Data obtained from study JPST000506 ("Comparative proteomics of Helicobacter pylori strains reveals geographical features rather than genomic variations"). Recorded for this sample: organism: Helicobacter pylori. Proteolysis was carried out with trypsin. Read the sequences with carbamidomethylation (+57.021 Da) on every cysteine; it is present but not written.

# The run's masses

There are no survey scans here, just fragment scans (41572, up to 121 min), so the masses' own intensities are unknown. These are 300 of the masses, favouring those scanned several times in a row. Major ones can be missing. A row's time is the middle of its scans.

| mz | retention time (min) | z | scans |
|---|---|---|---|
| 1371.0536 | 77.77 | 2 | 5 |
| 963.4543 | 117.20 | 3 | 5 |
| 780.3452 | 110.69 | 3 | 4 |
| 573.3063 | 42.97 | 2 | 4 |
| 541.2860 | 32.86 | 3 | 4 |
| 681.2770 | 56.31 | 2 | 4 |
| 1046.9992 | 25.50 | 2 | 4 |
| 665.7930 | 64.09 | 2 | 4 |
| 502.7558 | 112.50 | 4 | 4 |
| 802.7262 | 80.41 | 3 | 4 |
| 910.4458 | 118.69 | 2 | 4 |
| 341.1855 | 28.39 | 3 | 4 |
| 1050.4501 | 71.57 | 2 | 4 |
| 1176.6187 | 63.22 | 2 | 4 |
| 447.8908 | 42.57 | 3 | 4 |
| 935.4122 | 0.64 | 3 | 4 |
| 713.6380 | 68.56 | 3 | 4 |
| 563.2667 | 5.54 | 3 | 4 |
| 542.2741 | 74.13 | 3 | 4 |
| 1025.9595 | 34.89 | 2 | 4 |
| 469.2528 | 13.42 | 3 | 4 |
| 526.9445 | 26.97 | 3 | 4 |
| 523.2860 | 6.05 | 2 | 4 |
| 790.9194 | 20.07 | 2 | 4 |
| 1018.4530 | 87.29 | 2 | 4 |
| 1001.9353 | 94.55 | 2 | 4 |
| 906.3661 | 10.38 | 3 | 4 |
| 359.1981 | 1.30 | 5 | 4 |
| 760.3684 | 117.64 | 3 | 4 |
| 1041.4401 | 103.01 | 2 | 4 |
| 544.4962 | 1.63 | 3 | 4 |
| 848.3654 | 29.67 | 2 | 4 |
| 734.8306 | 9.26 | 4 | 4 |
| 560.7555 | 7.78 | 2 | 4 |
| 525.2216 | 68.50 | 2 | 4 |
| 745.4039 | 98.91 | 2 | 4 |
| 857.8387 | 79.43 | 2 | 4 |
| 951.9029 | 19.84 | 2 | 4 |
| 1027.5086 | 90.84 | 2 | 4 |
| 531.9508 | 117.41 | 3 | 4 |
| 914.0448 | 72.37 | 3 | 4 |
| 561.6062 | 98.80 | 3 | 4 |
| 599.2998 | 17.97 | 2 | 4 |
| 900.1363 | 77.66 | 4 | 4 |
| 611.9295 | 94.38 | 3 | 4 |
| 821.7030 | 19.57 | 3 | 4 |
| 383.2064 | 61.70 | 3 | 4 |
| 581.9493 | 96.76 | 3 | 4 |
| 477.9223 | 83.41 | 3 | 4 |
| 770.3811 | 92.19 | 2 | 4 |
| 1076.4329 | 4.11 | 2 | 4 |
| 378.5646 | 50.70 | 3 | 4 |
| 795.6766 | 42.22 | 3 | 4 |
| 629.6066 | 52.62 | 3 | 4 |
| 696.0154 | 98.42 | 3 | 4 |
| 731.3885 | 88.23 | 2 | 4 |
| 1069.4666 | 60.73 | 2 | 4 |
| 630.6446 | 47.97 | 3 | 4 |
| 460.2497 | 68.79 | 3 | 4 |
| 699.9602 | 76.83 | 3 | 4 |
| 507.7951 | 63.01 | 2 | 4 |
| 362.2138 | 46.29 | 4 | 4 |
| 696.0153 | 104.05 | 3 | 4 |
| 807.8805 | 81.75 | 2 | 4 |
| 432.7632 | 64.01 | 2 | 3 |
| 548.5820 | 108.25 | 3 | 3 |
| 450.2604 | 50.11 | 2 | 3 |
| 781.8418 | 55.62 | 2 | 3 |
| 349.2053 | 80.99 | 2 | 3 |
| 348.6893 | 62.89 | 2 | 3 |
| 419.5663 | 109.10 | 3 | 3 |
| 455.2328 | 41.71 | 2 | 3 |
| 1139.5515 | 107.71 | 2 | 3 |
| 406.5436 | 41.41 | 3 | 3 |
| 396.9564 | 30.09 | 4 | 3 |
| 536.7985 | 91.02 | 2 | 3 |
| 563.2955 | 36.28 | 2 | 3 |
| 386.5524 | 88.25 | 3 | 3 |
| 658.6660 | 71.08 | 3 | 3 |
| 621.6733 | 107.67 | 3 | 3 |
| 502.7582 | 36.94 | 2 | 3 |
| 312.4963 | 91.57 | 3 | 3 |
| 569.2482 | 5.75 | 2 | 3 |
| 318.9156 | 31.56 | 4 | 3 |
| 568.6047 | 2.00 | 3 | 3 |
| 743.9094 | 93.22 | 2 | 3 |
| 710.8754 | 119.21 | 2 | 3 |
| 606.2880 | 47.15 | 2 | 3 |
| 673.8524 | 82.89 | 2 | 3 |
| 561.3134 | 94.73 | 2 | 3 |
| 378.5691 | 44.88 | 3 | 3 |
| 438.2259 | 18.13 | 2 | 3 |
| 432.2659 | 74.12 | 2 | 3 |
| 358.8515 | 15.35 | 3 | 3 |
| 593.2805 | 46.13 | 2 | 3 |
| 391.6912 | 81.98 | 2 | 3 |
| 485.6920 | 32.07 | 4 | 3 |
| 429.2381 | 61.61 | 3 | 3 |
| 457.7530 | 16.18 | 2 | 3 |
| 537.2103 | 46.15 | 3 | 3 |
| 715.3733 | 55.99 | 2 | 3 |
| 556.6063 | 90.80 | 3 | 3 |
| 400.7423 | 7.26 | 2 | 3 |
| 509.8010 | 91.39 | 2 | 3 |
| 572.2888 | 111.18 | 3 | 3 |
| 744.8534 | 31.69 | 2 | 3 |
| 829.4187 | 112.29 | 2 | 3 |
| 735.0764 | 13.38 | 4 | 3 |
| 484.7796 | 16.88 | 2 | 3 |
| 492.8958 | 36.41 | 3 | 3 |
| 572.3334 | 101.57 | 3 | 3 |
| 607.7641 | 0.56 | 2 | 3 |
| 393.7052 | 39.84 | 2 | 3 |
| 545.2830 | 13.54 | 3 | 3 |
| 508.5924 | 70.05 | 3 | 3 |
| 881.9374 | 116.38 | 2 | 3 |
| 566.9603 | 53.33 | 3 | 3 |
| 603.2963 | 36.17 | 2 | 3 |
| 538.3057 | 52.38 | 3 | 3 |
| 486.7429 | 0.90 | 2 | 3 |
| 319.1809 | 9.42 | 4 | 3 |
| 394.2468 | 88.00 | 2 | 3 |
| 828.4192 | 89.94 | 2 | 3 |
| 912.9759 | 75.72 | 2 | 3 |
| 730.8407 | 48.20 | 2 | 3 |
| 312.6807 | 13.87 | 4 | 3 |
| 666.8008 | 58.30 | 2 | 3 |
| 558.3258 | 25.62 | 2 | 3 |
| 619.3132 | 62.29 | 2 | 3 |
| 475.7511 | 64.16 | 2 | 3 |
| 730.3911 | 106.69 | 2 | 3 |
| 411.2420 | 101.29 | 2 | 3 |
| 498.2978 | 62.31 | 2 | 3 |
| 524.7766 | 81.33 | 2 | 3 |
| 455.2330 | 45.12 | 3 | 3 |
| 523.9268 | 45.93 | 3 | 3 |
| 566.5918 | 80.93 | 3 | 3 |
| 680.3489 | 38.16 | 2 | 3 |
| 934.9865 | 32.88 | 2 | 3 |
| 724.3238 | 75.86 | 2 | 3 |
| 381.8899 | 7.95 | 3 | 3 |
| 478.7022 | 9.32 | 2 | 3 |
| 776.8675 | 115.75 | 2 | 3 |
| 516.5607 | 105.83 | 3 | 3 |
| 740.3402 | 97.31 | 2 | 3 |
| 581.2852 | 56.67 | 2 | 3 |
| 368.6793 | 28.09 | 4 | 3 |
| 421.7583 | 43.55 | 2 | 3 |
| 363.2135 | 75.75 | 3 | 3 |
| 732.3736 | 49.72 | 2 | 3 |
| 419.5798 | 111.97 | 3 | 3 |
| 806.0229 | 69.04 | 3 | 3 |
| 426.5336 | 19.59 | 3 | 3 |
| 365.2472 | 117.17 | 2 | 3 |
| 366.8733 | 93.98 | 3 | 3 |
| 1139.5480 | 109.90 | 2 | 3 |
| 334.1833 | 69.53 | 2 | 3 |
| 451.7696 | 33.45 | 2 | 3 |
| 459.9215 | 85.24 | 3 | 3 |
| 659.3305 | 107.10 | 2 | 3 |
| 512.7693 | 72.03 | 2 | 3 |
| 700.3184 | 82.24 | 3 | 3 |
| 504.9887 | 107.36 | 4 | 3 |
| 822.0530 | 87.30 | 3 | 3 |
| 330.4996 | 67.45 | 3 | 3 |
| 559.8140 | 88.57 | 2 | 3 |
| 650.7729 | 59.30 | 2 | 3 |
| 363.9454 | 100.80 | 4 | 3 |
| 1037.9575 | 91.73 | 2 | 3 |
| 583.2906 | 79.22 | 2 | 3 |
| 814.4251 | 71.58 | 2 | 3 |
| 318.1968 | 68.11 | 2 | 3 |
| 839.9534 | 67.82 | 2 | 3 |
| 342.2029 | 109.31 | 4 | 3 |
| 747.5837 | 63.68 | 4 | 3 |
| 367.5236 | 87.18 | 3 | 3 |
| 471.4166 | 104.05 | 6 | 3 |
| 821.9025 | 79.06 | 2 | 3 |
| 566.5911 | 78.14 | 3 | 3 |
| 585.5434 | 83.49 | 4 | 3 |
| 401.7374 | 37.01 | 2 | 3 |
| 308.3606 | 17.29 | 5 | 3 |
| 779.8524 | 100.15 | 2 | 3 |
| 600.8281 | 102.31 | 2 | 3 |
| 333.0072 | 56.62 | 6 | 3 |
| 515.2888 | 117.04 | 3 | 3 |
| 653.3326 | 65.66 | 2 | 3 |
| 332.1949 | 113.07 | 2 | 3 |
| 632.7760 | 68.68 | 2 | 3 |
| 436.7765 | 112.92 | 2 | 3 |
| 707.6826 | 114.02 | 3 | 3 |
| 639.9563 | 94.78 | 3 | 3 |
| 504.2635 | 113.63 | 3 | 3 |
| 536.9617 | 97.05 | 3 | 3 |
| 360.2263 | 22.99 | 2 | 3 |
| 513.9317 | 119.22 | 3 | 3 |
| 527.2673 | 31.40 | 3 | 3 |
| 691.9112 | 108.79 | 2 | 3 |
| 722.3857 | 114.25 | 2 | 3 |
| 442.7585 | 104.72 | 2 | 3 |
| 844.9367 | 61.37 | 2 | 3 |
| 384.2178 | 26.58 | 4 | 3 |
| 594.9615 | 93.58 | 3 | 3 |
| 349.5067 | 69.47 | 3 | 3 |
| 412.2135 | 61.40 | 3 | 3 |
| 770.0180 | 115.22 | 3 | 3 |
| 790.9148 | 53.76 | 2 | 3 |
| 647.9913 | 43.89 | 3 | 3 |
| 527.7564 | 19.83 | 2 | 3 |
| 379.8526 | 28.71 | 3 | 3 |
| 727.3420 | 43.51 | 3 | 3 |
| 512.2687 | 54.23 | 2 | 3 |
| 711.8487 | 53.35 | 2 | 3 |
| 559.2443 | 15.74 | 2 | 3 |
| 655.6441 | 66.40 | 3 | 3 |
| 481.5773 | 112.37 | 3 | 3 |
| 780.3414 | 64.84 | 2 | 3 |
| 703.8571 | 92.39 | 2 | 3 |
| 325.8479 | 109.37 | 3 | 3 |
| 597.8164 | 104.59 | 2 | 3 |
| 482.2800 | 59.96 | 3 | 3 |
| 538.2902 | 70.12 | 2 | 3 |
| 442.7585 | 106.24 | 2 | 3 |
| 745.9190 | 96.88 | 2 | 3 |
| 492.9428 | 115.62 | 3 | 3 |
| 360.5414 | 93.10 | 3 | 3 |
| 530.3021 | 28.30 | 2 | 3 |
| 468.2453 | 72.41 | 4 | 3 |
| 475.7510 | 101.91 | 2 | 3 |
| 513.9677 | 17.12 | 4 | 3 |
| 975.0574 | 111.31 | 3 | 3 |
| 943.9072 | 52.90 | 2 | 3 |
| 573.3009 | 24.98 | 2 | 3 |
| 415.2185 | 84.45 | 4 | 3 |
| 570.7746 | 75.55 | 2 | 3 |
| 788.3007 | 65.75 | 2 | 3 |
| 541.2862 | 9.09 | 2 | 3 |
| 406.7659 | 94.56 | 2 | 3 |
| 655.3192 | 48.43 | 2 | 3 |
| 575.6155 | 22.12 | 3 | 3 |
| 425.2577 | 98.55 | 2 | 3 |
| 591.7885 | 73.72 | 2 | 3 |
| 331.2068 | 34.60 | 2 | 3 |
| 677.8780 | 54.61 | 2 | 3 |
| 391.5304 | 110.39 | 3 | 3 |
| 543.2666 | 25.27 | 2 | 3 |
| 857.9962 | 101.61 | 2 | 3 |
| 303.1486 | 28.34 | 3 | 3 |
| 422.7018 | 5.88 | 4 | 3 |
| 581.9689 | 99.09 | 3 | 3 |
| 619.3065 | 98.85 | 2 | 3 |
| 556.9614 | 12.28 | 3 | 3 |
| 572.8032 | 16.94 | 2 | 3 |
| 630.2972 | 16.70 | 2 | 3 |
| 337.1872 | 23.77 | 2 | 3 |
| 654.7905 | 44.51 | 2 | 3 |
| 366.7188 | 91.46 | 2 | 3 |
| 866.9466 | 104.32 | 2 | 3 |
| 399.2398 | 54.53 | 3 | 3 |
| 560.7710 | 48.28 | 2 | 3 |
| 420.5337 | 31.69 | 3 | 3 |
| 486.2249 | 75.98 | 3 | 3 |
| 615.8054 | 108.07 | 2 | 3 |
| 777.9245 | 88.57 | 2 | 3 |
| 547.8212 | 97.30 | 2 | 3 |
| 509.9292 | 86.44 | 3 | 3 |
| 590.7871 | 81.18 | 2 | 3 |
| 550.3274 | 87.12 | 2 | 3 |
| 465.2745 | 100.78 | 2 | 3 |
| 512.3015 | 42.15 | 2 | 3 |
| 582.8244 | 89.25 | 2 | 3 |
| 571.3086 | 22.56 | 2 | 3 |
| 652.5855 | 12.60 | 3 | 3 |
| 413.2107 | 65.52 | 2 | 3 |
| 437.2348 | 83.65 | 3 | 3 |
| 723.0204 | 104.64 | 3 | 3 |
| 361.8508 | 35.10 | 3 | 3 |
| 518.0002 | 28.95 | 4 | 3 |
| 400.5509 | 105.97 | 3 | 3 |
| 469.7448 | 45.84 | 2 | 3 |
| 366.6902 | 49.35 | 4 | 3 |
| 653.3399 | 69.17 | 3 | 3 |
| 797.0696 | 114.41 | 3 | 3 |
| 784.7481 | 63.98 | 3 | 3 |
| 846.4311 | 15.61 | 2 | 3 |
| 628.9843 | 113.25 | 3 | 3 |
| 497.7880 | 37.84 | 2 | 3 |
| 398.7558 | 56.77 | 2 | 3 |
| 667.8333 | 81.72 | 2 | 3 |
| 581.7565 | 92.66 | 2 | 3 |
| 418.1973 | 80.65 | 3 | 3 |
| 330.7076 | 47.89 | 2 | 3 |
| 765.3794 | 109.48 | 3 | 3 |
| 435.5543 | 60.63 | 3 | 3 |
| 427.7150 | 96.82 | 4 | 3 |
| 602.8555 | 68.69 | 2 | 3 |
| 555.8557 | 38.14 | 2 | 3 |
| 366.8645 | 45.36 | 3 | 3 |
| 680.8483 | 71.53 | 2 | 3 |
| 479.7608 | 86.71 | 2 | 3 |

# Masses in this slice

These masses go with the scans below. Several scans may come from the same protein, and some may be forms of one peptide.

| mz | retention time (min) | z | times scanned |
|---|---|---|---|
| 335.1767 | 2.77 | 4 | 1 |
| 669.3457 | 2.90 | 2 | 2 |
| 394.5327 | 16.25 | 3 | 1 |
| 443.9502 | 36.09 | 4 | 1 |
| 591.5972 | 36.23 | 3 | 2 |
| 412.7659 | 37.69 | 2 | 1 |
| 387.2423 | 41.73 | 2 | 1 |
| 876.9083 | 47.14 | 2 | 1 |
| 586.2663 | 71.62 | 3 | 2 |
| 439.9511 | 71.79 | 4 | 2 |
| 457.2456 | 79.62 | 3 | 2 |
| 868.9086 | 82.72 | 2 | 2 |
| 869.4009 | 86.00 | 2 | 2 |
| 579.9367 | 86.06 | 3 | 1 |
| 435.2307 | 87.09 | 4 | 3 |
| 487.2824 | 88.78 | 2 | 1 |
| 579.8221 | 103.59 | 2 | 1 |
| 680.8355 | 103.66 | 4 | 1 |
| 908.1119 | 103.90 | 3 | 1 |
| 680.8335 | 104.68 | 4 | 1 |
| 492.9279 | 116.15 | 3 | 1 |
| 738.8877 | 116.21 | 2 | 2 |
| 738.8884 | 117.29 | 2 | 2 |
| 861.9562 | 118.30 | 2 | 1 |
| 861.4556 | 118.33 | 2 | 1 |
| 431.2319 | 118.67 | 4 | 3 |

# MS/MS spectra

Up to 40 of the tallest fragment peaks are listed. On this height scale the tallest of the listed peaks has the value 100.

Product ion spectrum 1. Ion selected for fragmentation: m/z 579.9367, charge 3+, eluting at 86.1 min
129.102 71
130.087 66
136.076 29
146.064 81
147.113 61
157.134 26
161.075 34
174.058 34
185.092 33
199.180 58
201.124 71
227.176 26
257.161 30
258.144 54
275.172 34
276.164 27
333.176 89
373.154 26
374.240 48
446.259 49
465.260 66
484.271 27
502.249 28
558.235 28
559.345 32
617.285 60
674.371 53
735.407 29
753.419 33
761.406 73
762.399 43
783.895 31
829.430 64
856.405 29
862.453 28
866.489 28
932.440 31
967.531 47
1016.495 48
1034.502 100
Candidates:
1. GMTTNAQN(deam)GTSDLLGEK (confidence 0.90)
Labelled peaks: y(10) = 1034.502, y(3) = 333.176, y(7) = 761.406, y(1)-H2O = 129.102, y(1)-NH3 = 130.087, y(1) = 147.113, int(LL-CO) = 199.180, y(2)-H2O = 258.144, y(6) = 674.371, y(4) = 446.259, y(10)-H2O = 1016.495, a(2) = 161.075, y(5) = 559.345, y(8) = 862.453, b(6)-H2O = 558.235, int(LL) = 227.176, b(4)-H2O = 373.154

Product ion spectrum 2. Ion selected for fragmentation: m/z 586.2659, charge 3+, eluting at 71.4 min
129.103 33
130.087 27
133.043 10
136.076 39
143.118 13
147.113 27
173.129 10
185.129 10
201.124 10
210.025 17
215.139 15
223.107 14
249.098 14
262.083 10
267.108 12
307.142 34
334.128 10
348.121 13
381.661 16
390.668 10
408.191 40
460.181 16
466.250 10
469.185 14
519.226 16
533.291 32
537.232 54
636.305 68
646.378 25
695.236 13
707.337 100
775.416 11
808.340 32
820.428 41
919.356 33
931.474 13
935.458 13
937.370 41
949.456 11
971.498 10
Candidates:
1. EHMHCIEIAVETCK (confidence 0.99)
Labelled peaks: y(6) = 707.337, y(5) = 636.305, y(4) = 537.232, y(7) = 820.428, b(7) = 937.370, y(3) = 408.191, y(2) = 307.142, y(1)-H2O = 129.103, b(7)-H2O = 919.356, y(1) = 147.113, y(1)-NH3 = 130.087, y(4)-H2O = 519.226, b(7)-H2O++ = 460.181, b(2)-H2O = 249.098, b(7)++ = 469.185, b(5) = 695.236, b(5)++ = 348.121, b(2) = 267.108, y(8) = 949.456, immonium C(cam) = 133.043, int(IA) = 185.129, int(TC) = 262.083

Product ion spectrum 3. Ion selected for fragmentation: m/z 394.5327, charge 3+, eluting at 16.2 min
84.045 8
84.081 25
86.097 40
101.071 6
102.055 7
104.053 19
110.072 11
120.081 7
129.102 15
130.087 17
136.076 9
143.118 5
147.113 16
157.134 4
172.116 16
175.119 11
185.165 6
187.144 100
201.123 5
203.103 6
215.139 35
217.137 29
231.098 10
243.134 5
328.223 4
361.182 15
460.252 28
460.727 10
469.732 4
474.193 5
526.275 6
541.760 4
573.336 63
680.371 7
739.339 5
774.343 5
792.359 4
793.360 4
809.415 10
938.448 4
Candidates:
1. VTELHYYEK (confidence 0.99)
Labelled peaks: immonium L/I = 86.097, immonium K-NH3 = 84.081, y(1)-NH3 = 130.087, y(1) = 147.113, y(1)-H2O = 129.102, immonium H = 110.072, immonium Y = 136.076, immonium E-H2O = 84.045, immonium E = 102.055, b(2) = 201.123, y(5) = 739.339, y(8)++ = 541.760

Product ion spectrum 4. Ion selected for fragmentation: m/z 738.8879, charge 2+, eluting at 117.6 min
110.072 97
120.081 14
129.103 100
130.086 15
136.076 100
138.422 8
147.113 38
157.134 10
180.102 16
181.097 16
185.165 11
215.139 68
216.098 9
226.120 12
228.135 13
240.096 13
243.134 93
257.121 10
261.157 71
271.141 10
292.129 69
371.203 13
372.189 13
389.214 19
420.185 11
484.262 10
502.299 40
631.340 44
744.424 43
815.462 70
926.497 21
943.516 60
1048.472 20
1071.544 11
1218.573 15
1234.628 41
Candidates:
1. LEYQQALEIQNK (confidence 0.99)
Labelled peaks: y(1)-H2O = 129.103, immonium Y = 136.076, b(2) = 243.134, y(2) = 261.157, y(7) = 815.462, int(YQ) = 292.129, a(2) = 215.139, y(8) = 943.516, y(5) = 631.340, y(6) = 744.424, y(10) = 1234.628, y(4) = 502.299, y(1) = 147.113, y(8)-NH3 = 926.497, y(3) = 389.214, y(1)-NH3 = 130.086, y(3)-H2O = 371.203, y(3)-NH3 = 372.189, b(9)-NH3 = 1071.544, int(YQQ) = 420.185

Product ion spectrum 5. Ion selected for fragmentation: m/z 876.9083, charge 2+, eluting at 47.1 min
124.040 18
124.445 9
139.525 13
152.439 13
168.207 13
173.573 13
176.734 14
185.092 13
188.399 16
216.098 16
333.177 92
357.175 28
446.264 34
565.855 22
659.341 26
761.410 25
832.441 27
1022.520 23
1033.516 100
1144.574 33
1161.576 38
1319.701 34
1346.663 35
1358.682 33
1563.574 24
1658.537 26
Against scan 1, this peptide measures about 15.01 Da heavier. Recurring here: scan 1's y(3), y(4) and y(7).
Candidates:
1. GM(ox)TTNAQNGTSDLLGEK (confidence 0.90)
Labelled peaks: y(10) = 1033.516, y(3) = 333.177, y(11) = 1161.576, y(13) = 1346.663, y(4) = 446.264, y(7) = 761.410, int(TN) = 216.098

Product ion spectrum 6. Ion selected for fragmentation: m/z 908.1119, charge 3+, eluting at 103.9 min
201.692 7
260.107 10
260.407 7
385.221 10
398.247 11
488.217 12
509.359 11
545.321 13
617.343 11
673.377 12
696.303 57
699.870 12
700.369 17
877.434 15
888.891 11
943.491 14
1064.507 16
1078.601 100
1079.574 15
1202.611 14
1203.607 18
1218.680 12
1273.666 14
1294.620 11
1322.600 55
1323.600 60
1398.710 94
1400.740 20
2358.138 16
Candidates:
1. RQIFQGM(ox)DACVPVGTTGESATLTHK picked at isotope +2 (confidence 0.90)
Labelled peaks: y(14) = 1398.710, b(11) 13C = 1323.600, b(11) = 1322.600, y(12) 13C = 1203.607, y(14)++ 13C = 700.369, b(7) = 877.434, y(9) = 943.491, y(12) = 1202.611, b(4) = 545.321, y(14)++ = 699.870, b(8)-NH3++ = 488.217, b(5) = 673.377, b(3) = 398.247, y(3) = 385.221

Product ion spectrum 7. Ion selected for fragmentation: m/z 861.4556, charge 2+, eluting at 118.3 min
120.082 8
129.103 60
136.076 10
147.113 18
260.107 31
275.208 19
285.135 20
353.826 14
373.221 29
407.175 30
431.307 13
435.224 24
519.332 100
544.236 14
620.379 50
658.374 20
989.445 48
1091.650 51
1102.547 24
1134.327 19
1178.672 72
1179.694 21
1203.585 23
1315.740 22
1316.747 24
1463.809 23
Candidates:
1. MQFHSSSALITPFKK (confidence 0.99)
Labelled peaks: y(4) = 519.332, y(11) = 1178.672, y(1)-H2O = 129.103, y(10) = 1091.650, y(5) = 620.379, b(9) = 989.445, b(2) = 260.107, b(3) = 407.175, int(PFK) = 373.221, b(10) = 1102.547, y(12) 13C = 1316.747, b(11) = 1203.585, y(12) = 1315.740, y(12)++ = 658.374, int(FH) = 285.135, y(2) = 275.208, y(1) = 147.113, b(4) = 544.236, immonium F = 120.082

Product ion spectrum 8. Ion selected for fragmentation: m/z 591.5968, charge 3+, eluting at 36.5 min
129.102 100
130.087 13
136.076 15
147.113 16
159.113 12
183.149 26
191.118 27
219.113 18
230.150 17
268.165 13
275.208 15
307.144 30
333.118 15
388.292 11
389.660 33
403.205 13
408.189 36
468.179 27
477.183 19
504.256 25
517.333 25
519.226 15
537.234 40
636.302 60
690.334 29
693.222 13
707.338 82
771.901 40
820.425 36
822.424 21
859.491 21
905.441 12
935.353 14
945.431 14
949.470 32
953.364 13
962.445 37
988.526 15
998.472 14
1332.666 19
Against scan 2, the neutral mass is about 15.99 Da heavier. Recurring here: scan 2's y(1), y(2), y(3), y(4), y(5), y(6), y(7) and y(8). Moved by the same mass, divided by the ion's charge: scan 2's b(7) to 953.364, b(7)++ to 477.183.
Candidates:
1. EHM(ox)HCIEIAVETCK (confidence 0.99)
Labelled peaks: y(1)-H2O = 129.102, y(6) = 707.338, y(5) = 636.302, y(4) = 537.234, y(3) = 408.189, y(7) = 820.425, y(8) = 949.470, y(2) = 307.144, b(7)-H2O++ = 468.179, b(7)++ = 477.183, y(1) = 147.113, y(4)-H2O = 519.226, b(7)-H2O = 935.353, y(1)-NH3 = 130.087, b(7) = 953.364, b(5)-H2O = 693.222

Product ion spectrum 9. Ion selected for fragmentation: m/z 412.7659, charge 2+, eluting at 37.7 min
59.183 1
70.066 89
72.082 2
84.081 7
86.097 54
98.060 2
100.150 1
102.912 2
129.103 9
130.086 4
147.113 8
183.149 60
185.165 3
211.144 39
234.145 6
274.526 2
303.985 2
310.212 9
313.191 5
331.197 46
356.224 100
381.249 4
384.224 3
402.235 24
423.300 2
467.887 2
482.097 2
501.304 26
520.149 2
Candidates:
1. LPLVAPSK (confidence 0.99)
Labelled peaks: y(7)++ = 356.224, immonium P = 70.066, a(2) = 183.149, immonium L/I = 86.097, y(3) = 331.197, b(2) = 211.144, y(5) = 501.304, y(4) = 402.235, int(PLV) = 310.212, y(1)-H2O = 129.103, y(1) = 147.113, immonium K-NH3 = 84.081, y(2) = 234.145, y(3)-H2O = 313.191, int(PLVA) = 381.249, y(1)-NH3 = 130.086, y(4)-H2O = 384.224, b(4) = 423.300, immonium V = 72.082

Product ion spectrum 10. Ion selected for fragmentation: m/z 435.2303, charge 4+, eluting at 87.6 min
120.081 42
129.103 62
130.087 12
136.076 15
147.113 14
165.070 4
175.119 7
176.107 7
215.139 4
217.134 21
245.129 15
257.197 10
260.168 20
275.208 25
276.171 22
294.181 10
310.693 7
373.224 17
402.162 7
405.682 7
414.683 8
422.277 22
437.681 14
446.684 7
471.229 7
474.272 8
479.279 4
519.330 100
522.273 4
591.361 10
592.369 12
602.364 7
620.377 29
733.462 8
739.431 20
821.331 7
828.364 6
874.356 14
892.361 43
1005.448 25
Against scan 7, the neutral mass is about 16.00 Da heavier. Recurring here: that scan's y(1), y(2), y(4) and y(5). Moved by the same mass: scan 7's b(9) to 1005.448.
Candidates:
1. M(ox)QFHSSSALITPFKK (confidence 0.99)
Labelled peaks: y(4) = 519.330, y(1)-H2O = 129.103, b(8) = 892.361, immonium F = 120.081, y(5) = 620.377, b(9) = 1005.448, y(2) = 275.208, int(FK) = 276.171, y(3) = 422.277, int(PF-CO) = 217.134, y(4)++ = 260.168, int(PFK) = 373.224, int(PF) = 245.129, y(1) = 147.113, b(8)-H2O++ = 437.681, b(8)-H2O = 874.356, y(1)-NH3 = 130.087, y(2)-H2O = 257.197, y(6) = 733.462, int(TPFK) = 474.272, b(8)++ = 446.684, b(7) = 821.331, b(7)-H2O++ = 402.162, y(5)-H2O = 602.364, y(5)++ = 310.693, b(8)-CH4SO = 828.364, int(IT) = 215.139

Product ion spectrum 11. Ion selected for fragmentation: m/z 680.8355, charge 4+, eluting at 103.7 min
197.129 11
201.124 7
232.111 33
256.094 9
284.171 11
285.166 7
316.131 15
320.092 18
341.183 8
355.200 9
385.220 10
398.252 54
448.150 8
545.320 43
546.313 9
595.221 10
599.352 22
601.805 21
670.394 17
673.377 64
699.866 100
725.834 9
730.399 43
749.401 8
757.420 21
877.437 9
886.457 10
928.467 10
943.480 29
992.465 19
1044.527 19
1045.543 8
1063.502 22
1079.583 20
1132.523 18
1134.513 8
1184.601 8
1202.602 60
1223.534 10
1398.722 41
Candidates:
1. RQIFQGM(ox)DACVPVGTTGESATLTHK (confidence 0.99)
Labelled peaks: y(14)++ = 699.866, b(5) = 673.377, y(12) = 1202.602, b(3) = 398.252, b(4) = 545.320, b(6) = 730.399, y(14) = 1398.722, y(9) = 943.480, b(9) = 1063.502, y(5) = 599.352, y(7) = 757.420, y(12)++ = 601.805, y(10) = 1044.527, b(8) = 992.465, int(GM(ox)D) = 320.092, y(6) = 670.394, int(VP) = 197.129, y(2) = 284.171, y(3) = 385.220, b(8)-CH4SO = 928.467, y(8) = 886.457, b(10) = 1223.534, int(PVGT) = 355.200, b(7) = 877.437, int(QGM(ox)D) = 448.150, y(12)-H2O = 1184.601, y(15)++ = 749.401, b(2) = 285.166

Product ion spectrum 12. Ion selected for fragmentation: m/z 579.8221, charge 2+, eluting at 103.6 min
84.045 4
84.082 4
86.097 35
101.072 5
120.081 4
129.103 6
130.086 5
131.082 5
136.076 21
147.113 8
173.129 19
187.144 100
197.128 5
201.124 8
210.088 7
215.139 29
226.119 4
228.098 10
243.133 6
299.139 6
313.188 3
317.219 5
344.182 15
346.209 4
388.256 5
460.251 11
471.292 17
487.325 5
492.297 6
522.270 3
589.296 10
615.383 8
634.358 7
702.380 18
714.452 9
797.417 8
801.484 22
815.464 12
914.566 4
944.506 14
Candidates:
1. TLEILENAQK (confidence 0.99)
Labelled peaks: a(2) = 187.144, immonium L/I = 86.097, b(2) = 215.139, y(6) = 702.380, b(3) = 344.182, y(8) = 944.506, y(7) = 815.464, y(4) = 460.251, y(5) = 589.296, y(1) = 147.113, y(1)-H2O = 129.103, int(LE) = 243.133, immonium Q = 101.072, b(2)-H2O = 197.128, y(1)-NH3 = 130.086, y(3) = 346.209, immonium E-H2O = 84.045, immonium K-NH3 = 84.082
Apparently also in the isolation window: ASSLSVQVAGLK/2 at m/z 580.34, with y(3) = 317.219, y(4) = 388.256, y(5) = 487.325, y(6) = 615.383, y(7) = 714.452, y(8) = 801.484, y(9) = 914.566

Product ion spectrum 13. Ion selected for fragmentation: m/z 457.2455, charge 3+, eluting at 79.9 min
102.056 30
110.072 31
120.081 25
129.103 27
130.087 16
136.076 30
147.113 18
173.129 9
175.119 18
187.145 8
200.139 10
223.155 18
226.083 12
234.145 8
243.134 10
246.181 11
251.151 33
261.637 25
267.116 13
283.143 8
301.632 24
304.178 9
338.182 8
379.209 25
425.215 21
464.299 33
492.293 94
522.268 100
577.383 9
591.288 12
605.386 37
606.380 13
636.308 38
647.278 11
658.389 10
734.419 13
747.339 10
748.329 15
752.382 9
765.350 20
Candidates:
1. HLAGLIENPSYR (confidence 0.99)
Labelled peaks: y(4) = 522.268, b(5) = 492.293, y(5) = 636.308, b(2) = 251.151, a(5) = 464.299, immonium H = 110.072, immonium E = 102.056, immonium Y = 136.076, y(4)++ = 261.637, b(4) = 379.209, y(3) = 425.215, y(6) = 765.350, y(1) = 175.119, a(2) = 223.155, y(6)-NH3 = 748.329, b(7) = 734.419, y(6)-H2O = 747.339, int(IE) = 243.134, b(3)-H2O = 304.178, y(2) = 338.182

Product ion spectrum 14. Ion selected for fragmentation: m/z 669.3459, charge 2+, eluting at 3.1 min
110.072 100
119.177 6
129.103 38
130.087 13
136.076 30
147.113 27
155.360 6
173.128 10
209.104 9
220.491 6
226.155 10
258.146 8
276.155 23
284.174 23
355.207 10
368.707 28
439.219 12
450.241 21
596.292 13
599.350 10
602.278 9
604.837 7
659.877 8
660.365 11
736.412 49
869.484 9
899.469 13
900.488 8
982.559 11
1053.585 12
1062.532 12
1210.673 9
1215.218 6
Candidates:
1. RVTELHYYEK (confidence 0.99)
Labelled peaks: immonium H = 110.072, b(6) = 736.412, y(1)-H2O = 129.103, immonium Y = 136.076, b(6)++ = 368.707, y(1) = 147.113, y(2) = 276.155, b(7)++ = 450.241, y(1)-NH3 = 130.087, b(9)++ = 596.292, b(7) = 899.469, b(8) = 1062.532, y(3) = 439.219, b(5) = 599.350, y(4) = 602.278, y(2)-H2O = 258.146
Apparently also in the isolation window: KPELSSQLVAHK/2 at m/z 668.88, with b(2) = 226.155, y(3) = 355.207, y(8) = 869.484, b(9) = 982.559, b(10) = 1053.585

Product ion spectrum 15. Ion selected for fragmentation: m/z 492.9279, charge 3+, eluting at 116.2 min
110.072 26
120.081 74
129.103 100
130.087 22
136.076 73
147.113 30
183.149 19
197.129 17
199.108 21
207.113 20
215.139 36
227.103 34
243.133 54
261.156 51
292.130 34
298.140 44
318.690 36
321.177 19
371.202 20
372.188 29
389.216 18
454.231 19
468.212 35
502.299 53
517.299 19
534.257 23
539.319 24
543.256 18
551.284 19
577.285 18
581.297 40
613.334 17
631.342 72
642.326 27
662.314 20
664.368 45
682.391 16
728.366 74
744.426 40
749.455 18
The same neutral mass as scan 4, at another charge. Shared peaks include scan 4's b(2), y(1), y(2), y(3), y(4), y(5) and y(6).
Candidates:
1. LEYQQALEIQNK (confidence 0.99)
Labelled peaks: y(1)-H2O = 129.103, immonium Y = 136.076, y(5) = 631.342, b(2) = 243.133, y(4) = 502.299, y(2) = 261.156, y(6) = 744.426, a(2) = 215.139, y(1) = 147.113, y(3)-NH3 = 372.188, b(4) = 534.257, y(1)-NH3 = 130.087, y(3)-H2O = 371.202, b(5) = 662.314, y(3) = 389.216, y(5)-H2O = 613.334
Apparently also in the isolation window: LKPEAPIFLM(ox)SSK/3 at m/z 492.94, with y(3) = 321.177, y(4) = 468.212, b(5) = 539.319, y(5) = 581.297, y(6) = 728.366, b(7) = 749.455

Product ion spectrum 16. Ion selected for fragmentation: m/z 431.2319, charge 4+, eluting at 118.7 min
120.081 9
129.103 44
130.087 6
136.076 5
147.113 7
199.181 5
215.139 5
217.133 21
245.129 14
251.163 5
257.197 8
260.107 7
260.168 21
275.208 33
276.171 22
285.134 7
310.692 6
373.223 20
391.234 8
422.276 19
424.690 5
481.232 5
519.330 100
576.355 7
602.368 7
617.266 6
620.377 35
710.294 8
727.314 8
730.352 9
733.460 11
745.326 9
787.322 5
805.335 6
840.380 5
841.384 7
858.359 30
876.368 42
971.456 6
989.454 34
Same neutral mass as scan 7, at another charge and at about the same time. The peaks in common include scan 7's b(2), b(9), y(1), y(2), y(4) and y(5).
Candidates:
1. MQFHSSSALITPFKK (confidence 0.99)
Labelled peaks: y(4) = 519.330, y(1)-H2O = 129.103, b(8) = 876.368, y(5) = 620.377, b(9) = 989.454, y(2) = 275.208, b(8)-H2O = 858.359, int(FK) = 276.171, y(4)++ = 260.168, int(PF-CO) = 217.133, int(PFK) = 373.223, y(3) = 422.276, int(PF) = 245.129, y(6) = 733.460, immonium F = 120.081, y(2)-H2O = 257.197, y(1) = 147.113, y(5)-H2O = 602.368, b(2) = 260.107, int(FH) = 285.134, y(1)-NH3 = 130.087, b(7) = 805.335, y(5)++ = 310.692, int(IT) = 215.139, b(7)-H2O = 787.322

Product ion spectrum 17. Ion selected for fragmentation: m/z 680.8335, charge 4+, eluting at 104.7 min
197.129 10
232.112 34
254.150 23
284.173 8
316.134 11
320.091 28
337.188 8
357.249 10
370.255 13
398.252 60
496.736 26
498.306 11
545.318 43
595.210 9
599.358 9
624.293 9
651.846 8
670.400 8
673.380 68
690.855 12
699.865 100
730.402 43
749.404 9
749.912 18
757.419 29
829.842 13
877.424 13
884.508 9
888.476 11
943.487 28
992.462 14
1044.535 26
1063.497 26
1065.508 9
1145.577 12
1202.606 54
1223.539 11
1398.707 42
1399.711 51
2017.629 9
The same precursor as scan 11. Recurring here: that scan's y(6), y(7), y(9), y(10), y(12), y(14), y(14)++ and y(15)++.
Candidates:
1. RQIFQGM(ox)DACVPVGTTGESATLTHK (confidence 0.99)
Labelled peaks: y(14)++ = 699.865, b(5) = 673.380, b(3) = 398.252, y(12) = 1202.606, y(14) 13C = 1399.711, b(4) = 545.318, b(6) = 730.402, y(14) = 1398.707, y(7) = 757.419, int(GM(ox)D) = 320.091, y(9) = 943.487, b(9) = 1063.497, b(8)++ = 496.736, y(10) = 1044.535, int(PVG) = 254.150, b(8) = 992.462, b(7) = 877.424, a(3) = 370.255, y(14)-H2O++ = 690.855, y(11) = 1145.577, b(10) = 1223.539, y(4) = 498.306, int(VP) = 197.129, y(5) = 599.358, y(15)++ = 749.404, b(5)++ = 337.188, y(6) = 670.400, y(2) = 284.173

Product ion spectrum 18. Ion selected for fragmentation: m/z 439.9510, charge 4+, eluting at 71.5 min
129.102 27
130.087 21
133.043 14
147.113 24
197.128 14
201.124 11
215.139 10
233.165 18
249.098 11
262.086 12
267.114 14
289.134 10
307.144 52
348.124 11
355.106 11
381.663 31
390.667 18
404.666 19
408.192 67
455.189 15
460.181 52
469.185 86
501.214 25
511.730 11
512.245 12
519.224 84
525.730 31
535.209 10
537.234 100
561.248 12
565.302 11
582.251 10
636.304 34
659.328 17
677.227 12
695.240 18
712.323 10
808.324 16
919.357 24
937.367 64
The same neutral mass as scan 2, in a different charge state and at about the same time. Recurring here: that scan's b(5)++, b(7), b(7)++, y(1), y(2), y(3), y(4) and y(5).
Candidates:
1. EHMHCIEIAVETCK (confidence 0.99)
Labelled peaks: y(4) = 537.234, b(7)++ = 469.185, y(4)-H2O = 519.224, y(3) = 408.192, b(7) = 937.367, b(7)-H2O++ = 460.181, y(2) = 307.144, y(5) = 636.304, b(8)++ = 525.730, y(1)-H2O = 129.102, b(7)-H2O = 919.357, y(1) = 147.113, y(1)-NH3 = 130.087, b(6)++ = 404.666, b(5) = 695.240, b(6) = 808.324, immonium C(cam) = 133.043, int(TC) = 262.086, b(9)++ = 561.248, b(5)-H2O = 677.227, b(5)++ = 348.124, b(2)-H2O = 249.098, b(4) = 535.209, y(2)-H2O = 289.134

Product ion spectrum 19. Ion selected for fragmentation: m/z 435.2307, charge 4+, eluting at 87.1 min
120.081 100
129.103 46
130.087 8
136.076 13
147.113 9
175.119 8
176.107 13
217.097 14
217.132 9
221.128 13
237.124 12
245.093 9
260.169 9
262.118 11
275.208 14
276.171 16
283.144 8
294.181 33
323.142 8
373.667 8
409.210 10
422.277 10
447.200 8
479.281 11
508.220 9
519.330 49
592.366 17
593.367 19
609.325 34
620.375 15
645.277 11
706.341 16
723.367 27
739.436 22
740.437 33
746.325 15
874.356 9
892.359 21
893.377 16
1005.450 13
Same precursor as scan 10. Recurring here: scan 10's b(8), b(9), y(1), y(2), y(3), y(4), y(4)++ and y(5).
Candidates:
1. M(ox)QFHSSSALITPFKK (confidence 0.99)
Labelled peaks: immonium F = 120.081, y(4) = 519.330, y(1)-H2O = 129.103, b(8) = 892.359, y(5) = 620.375, y(2) = 275.208, b(9) = 1005.450, y(3) = 422.277, y(1) = 147.113, y(4)++ = 260.169, b(8)-H2O = 874.356, y(1)-NH3 = 130.087

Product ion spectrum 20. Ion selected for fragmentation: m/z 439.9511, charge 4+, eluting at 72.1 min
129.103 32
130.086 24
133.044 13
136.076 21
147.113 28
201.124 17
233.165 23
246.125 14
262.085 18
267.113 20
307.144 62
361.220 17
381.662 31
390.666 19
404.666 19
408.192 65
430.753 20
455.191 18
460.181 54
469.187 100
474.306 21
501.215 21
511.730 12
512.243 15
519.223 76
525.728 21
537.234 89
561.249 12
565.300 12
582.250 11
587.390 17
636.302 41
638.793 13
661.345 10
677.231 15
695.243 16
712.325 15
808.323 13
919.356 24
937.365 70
Same precursor as scan 18. Shared peaks include scan 18's b(7)++, b(8)++, b(9)++, y(1), y(2), y(3), y(4) and y(5).
Candidates:
1. EHMHCIEIAVETCK (confidence 0.99)
Labelled peaks: b(7)++ = 469.187, y(4) = 537.234, y(4)-H2O = 519.223, b(7) = 937.365, y(3) = 408.192, y(2) = 307.144, b(7)-H2O++ = 460.181, y(5) = 636.302, y(1)-H2O = 129.103, y(1) = 147.113, y(1)-NH3 = 130.086, b(7)-H2O = 919.356, b(8)++ = 525.728, b(6)++ = 404.666, int(TC) = 262.085, b(5) = 695.243, b(5)-H2O = 677.231, b(6) = 808.323, immonium C(cam) = 133.044, b(9)++ = 561.249

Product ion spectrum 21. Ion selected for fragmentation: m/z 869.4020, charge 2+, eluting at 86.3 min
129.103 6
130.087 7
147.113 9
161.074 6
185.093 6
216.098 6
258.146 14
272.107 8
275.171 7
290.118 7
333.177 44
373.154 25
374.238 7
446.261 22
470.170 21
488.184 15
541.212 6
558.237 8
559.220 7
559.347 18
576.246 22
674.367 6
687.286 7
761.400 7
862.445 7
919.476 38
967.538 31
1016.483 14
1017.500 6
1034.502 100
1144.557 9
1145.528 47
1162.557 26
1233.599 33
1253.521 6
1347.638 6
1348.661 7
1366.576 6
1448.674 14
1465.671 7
The same neutral mass as scan 1, in a different charge state and at about the same time. Recurring here: scan 1's y(1), y(3), y(4), y(5), y(6), y(7), y(8) and y(10).
Candidates:
1. GMTTNAQN(deam)GTSDLLGEK (confidence 0.99)
Labelled peaks: y(10) = 1034.502, y(11)-NH3 = 1145.528, y(3) = 333.177, y(9) = 919.476, y(12) = 1233.599, y(11) = 1162.557, b(4)-H2O = 373.154, y(4) = 446.261, b(6) = 576.246, y(5) = 559.347, b(5)-NH3 = 488.184, y(2)-H2O = 258.146, y(10)-H2O = 1016.483, y(14) = 1448.674, y(11)-H2O = 1144.557, y(1) = 147.113, b(6)-H2O = 558.237, b(3)-H2O = 272.107, y(7) = 761.400, b(3) = 290.118, b(6)-NH3 = 559.220, b(7)-NH3 = 687.286, y(8) = 862.445, y(1)-NH3 = 130.087, y(6) = 674.367, int(TN) = 216.098, y(13) = 1347.638, y(1)-H2O = 129.103, a(2) = 161.074

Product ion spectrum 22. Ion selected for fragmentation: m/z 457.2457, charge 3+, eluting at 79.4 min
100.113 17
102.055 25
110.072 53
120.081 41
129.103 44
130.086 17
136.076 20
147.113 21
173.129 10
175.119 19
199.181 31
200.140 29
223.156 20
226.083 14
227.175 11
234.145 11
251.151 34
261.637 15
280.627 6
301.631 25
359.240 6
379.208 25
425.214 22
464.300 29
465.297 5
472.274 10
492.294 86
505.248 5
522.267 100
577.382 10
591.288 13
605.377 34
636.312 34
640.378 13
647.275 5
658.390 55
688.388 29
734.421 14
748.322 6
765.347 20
The same precursor as scan 13. The peaks in common include that scan's b(5), b(7), y(1), y(3), y(4), y(4)++, y(5) and y(6).
Candidates:
1. HLAGLIENPSYR (confidence 0.99)
Labelled peaks: y(4) = 522.267, b(5) = 492.294, immonium H = 110.072, y(5) = 636.312, b(2) = 251.151, b(6) = 605.377, int(LI-CO) = 199.181, a(5) = 464.300, b(4) = 379.208, immonium E = 102.055, y(3) = 425.214, y(6) = 765.347, a(2) = 223.156, immonium Y = 136.076, y(1) = 175.119, y(4)++ = 261.637, b(7) = 734.421, int(LI) = 227.175, a(6) = 577.382, y(6)-NH3 = 748.322

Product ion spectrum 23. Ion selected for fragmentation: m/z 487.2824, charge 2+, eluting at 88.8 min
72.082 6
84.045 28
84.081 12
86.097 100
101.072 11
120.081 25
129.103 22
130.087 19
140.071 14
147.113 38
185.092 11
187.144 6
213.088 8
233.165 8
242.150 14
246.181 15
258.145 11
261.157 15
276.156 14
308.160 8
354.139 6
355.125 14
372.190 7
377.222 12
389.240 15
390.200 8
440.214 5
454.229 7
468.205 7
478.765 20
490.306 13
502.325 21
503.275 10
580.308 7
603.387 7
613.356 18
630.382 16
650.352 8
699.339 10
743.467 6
Candidates:
1. ETIQLLEK (confidence 0.99)
Labelled peaks: immonium L/I = 86.097, y(1) = 147.113, immonium E-H2O = 84.045, y(1)-H2O = 129.103, y(4) = 502.325, prec-NH3++ = 478.765, y(1)-NH3 = 130.087, y(5)-NH3 = 613.356, y(5) = 630.382, y(3) = 389.240, y(2) = 276.156, int(IQ) = 242.150, immonium K-NH3 = 84.081, y(2)-H2O = 258.145, immonium Q = 101.072, b(2)-H2O = 213.088, b(4)-H2O = 454.229, y(6) = 743.467

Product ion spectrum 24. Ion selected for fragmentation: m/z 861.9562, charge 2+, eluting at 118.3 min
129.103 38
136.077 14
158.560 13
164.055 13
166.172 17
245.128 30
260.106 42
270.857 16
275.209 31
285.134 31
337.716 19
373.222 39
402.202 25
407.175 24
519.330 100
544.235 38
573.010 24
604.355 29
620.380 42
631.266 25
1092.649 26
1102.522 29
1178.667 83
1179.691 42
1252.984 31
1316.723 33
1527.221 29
Candidates:
1. MQFHSSSALITPFKK picked at isotope +1 (confidence 0.99)
Labelled peaks: y(4) = 519.330, y(11) = 1178.667, y(5) = 620.380, b(2) = 260.106, int(PFK) = 373.222, b(4) = 544.235, y(1)-H2O = 129.103, y(2) = 275.209, int(FH) = 285.134, int(PF) = 245.128, b(10) = 1102.522, b(5) = 631.266, b(3) = 407.175

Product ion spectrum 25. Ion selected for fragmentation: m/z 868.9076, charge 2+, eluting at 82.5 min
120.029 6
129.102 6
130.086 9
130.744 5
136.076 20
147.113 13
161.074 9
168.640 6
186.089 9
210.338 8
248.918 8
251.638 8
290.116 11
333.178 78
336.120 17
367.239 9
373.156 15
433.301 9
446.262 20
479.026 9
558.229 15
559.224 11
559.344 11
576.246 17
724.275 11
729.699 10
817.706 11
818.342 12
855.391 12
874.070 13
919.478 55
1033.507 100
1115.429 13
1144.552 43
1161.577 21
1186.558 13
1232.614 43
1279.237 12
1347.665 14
Against scan 1, this peptide measures about 0.99 Da lighter. Shared peaks include that scan's y(1), y(3), y(4) and y(5). Shifted by that mass: scan 1's y(10) to 1033.507.
Candidates:
1. GMTTNAQNGTSDLLGEK (confidence 0.99)
Labelled peaks: y(10) = 1033.507, y(3) = 333.178, y(9) = 919.478, y(12) = 1232.614, y(11)-NH3 = 1144.552, y(11) = 1161.577, y(4) = 446.262, b(6) = 576.246, b(6)-H2O = 558.229, b(4)-H2O = 373.156, y(1) = 147.113, b(8) = 818.342, b(6)-NH3 = 559.224, y(5) = 559.344, b(3) = 290.116, y(1)-NH3 = 130.086, int(NA) = 186.089, a(2) = 161.074, y(1)-H2O = 129.102

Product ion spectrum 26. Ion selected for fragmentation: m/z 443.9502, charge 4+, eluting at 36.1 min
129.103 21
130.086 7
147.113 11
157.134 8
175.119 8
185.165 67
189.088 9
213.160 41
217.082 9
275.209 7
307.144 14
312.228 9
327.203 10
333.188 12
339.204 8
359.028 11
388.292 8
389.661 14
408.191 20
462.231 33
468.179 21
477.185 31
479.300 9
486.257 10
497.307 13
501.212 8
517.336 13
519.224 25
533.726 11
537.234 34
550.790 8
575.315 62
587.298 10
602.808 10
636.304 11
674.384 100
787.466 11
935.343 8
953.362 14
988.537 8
The same neutral mass as scan 8, in a different charge state and at about the same time. Recurring here: that scan's b(7), b(7)++, y(1), y(2), y(3), y(4) and y(5).
Candidates:
1. EHM(ox)HCIEIAVETCK (confidence 0.99)
Labelled peaks: y(4) = 537.234, b(7)++ = 477.185, y(4)-H2O = 519.224, b(7)-H2O++ = 468.179, y(1)-H2O = 129.103, y(3) = 408.191, y(2) = 307.144, b(7) = 953.362, y(1) = 147.113, y(5) = 636.304, b(8)++ = 533.726, b(7)-H2O = 935.343, y(1)-NH3 = 130.086

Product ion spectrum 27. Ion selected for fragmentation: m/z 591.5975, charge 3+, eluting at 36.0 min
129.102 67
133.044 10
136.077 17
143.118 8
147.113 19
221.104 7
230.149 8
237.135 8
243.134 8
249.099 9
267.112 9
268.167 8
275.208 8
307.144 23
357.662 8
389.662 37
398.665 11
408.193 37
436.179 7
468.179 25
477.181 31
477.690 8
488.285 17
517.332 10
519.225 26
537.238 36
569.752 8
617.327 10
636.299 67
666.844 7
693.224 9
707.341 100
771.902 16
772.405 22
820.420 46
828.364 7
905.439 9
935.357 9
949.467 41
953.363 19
Same neutral mass as scan 26, at another charge and at about the same time. Recurring here: that scan's b(7), b(7)++, y(1), y(2), y(3), y(4) and y(5).
Candidates:
1. EHM(ox)HCIEIAVETCK (confidence 0.99)
Labelled peaks: y(6) = 707.341, y(5) = 636.299, y(1)-H2O = 129.102, y(7) = 820.420, y(8) = 949.467, y(3) = 408.193, y(4) = 537.238, b(7)++ = 477.181, y(4)-H2O = 519.225, b(7)-H2O++ = 468.179, y(2) = 307.144, y(1) = 147.113, b(7) = 953.363, immonium C(cam) = 133.044, b(5)-H2O = 693.224, b(2)-H2O = 249.099, b(7)-H2O = 935.357, b(2) = 267.112, int(IE) = 243.134

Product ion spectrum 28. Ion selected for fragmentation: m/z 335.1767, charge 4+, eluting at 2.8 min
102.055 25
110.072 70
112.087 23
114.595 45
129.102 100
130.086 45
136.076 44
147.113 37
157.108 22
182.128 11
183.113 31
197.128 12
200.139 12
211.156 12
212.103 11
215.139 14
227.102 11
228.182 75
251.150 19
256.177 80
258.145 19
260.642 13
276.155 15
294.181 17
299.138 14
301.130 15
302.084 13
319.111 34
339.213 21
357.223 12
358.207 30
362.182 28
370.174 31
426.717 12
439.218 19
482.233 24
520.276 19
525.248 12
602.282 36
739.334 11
Same neutral mass as scan 14, at another charge and at about the same time. Shared peaks include scan 14's y(1), y(2), y(3) and y(4).
Candidates:
1. RVTELHYYEK (confidence 0.99)
Labelled peaks: y(1)-H2O = 129.102, b(2) = 256.177, a(2) = 228.182, immonium H = 110.072, y(1)-NH3 = 130.086, immonium Y = 136.076, y(1) = 147.113, y(4) = 602.282, y(5)++ = 370.174, immonium E = 102.055, y(7)-H2O++ = 482.233, immonium R-NH3 = 112.087, b(3)-H2O = 339.213, y(2)-H2O = 258.145, y(3) = 439.218, int(LH) = 251.150, int(HY) = 301.130, y(2) = 276.155, b(3) = 357.223, y(6)++ = 426.717, y(5) = 739.334

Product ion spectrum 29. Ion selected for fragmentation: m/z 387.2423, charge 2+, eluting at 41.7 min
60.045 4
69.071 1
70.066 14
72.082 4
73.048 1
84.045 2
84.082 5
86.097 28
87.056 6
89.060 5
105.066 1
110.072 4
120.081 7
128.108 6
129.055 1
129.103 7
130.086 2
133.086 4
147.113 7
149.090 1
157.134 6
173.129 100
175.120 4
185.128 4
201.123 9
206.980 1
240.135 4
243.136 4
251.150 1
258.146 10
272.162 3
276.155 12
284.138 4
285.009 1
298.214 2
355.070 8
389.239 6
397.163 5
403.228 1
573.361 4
Candidates:
1. SIALIEK (confidence 0.95)
Labelled peaks: a(2) = 173.129, immonium L/I = 86.097, y(2) = 276.155, y(2)-H2O = 258.146, b(2) = 201.123, y(1) = 147.113, y(1)-H2O = 129.103, int(IA-CO) = 157.134, y(3) = 389.239, immonium K-NH3 = 84.082, int(IA) = 185.128, y(5) = 573.361, a(1) = 60.045, int(IE) = 243.136, b(3) = 272.162, y(1)-NH3 = 130.086, immonium E-H2O = 84.045, int(IAL) = 298.214

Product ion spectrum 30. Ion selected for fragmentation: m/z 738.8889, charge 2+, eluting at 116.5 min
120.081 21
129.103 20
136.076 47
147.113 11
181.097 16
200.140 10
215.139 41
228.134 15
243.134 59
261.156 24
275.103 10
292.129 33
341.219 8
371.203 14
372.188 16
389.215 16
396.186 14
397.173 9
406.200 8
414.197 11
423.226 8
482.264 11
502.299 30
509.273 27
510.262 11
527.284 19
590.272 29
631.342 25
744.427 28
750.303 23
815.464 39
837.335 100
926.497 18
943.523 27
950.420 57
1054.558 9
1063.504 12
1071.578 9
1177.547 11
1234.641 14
Same neutral mass as scan 15, at another charge and at about the same time. The peaks in common include that scan's b(2), y(1), y(2), y(3), y(4), y(5) and y(6).
Candidates:
1. LEYQQALEIQNK (confidence 0.99)
Labelled peaks: b(2) = 243.134, immonium Y = 136.076, a(2) = 215.139, y(7) = 815.464, int(YQ) = 292.129, y(4) = 502.299, y(6) = 744.427, y(8) = 943.523, y(5) = 631.342, y(2) = 261.156, y(1)-H2O = 129.103, y(9)-H2O++ = 527.284, y(8)-NH3 = 926.497, y(3)-NH3 = 372.188, y(3) = 389.215, y(3)-H2O = 371.203, y(10) = 1234.641, y(1) = 147.113, y(9)-NH3 = 1054.558, y(9) = 1071.578, b(3) = 406.200
Apparently also in the isolation window: EGINLISCPTCGR/2 at m/z 738.85, with b(4) = 414.197, y(5) = 590.272, y(6) = 750.303, y(7) = 837.335, y(8) = 950.420, y(9) = 1063.504, y(10) = 1177.547

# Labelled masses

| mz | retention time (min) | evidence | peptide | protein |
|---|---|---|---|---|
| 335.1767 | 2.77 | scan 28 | RVTELHYYEK | dapA |
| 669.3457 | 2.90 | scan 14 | RVTELHYYEK | dapA |
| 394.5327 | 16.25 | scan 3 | VTELHYYEK | dapA |
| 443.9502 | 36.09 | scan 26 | EHM(ox)HCIEIAVETCK | a variant or close relative of dapA |
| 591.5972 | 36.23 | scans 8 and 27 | EHM(ox)HCIEIAVETCK | a variant or close relative of dapA |
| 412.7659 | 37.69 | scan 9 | LPLVAPSK | dapA |
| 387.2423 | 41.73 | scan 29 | SIALIEK | pyrC |
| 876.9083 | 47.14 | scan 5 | GM(ox)TTNAQNGTSDLLGEK | pyrC |
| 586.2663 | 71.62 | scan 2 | EHMHCIEIAVETCK | a variant or close relative of dapA |
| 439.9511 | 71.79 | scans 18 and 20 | EHMHCIEIAVETCK | a variant or close relative of dapA |
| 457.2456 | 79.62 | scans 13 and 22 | HLAGLIENPSYR | dapA |
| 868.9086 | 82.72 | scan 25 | GMTTNAQNGTSDLLGEK | pyrC |
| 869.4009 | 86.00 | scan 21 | GMTTNAQN(deam)GTSDLLGEK | pyrC |
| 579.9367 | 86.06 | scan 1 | GMTTNAQN(deam)GTSDLLGEK | pyrC |
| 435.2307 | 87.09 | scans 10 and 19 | M(ox)QFHSSSALITPFKK | dapA |
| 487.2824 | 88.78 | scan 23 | ETIQLLEK | dapA |
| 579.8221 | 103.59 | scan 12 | TLEILENAQK | pyrC |
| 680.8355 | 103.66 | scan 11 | RQIFQGM(ox)DACVPVGTTGESATLTHK | dapA |
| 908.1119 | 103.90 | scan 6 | RQIFQGM(ox)DACVPVGTTGESATLTHK picked at isotope +2 | dapA |
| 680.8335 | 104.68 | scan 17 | RQIFQGM(ox)DACVPVGTTGESATLTHK | dapA |
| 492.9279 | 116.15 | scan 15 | LEYQQALEIQNK | a variant or close relative of dapA |
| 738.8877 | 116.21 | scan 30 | LEYQQALEIQNK | a variant or close relative of dapA |
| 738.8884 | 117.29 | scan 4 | LEYQQALEIQNK | a variant or close relative of dapA |
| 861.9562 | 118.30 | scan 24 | MQFHSSSALITPFKK picked at isotope +1 | dapA |
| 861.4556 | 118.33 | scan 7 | MQFHSSSALITPFKK | dapA |
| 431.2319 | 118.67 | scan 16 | MQFHSSSALITPFKK | dapA |

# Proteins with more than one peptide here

- Scans 1, 5, 12, 21, 25 and 29: 3 peptides of Dihydroorotase (pyrC, A0A1A9HBX7). These scans cover residues 99-125 and 173-179 of its 339 residues.
- Scans 2, 3, 4, 6, 7, 8, 9, 10, 11, 13, 14, 15, 16, 17, 18, 19, 20, 22, 23, 24, 26, 27, 28 and 30: 9 peptides of 4-hydroxy-tetrahydrodipicolinate synthase (dapA, O25657) or of its close relatives.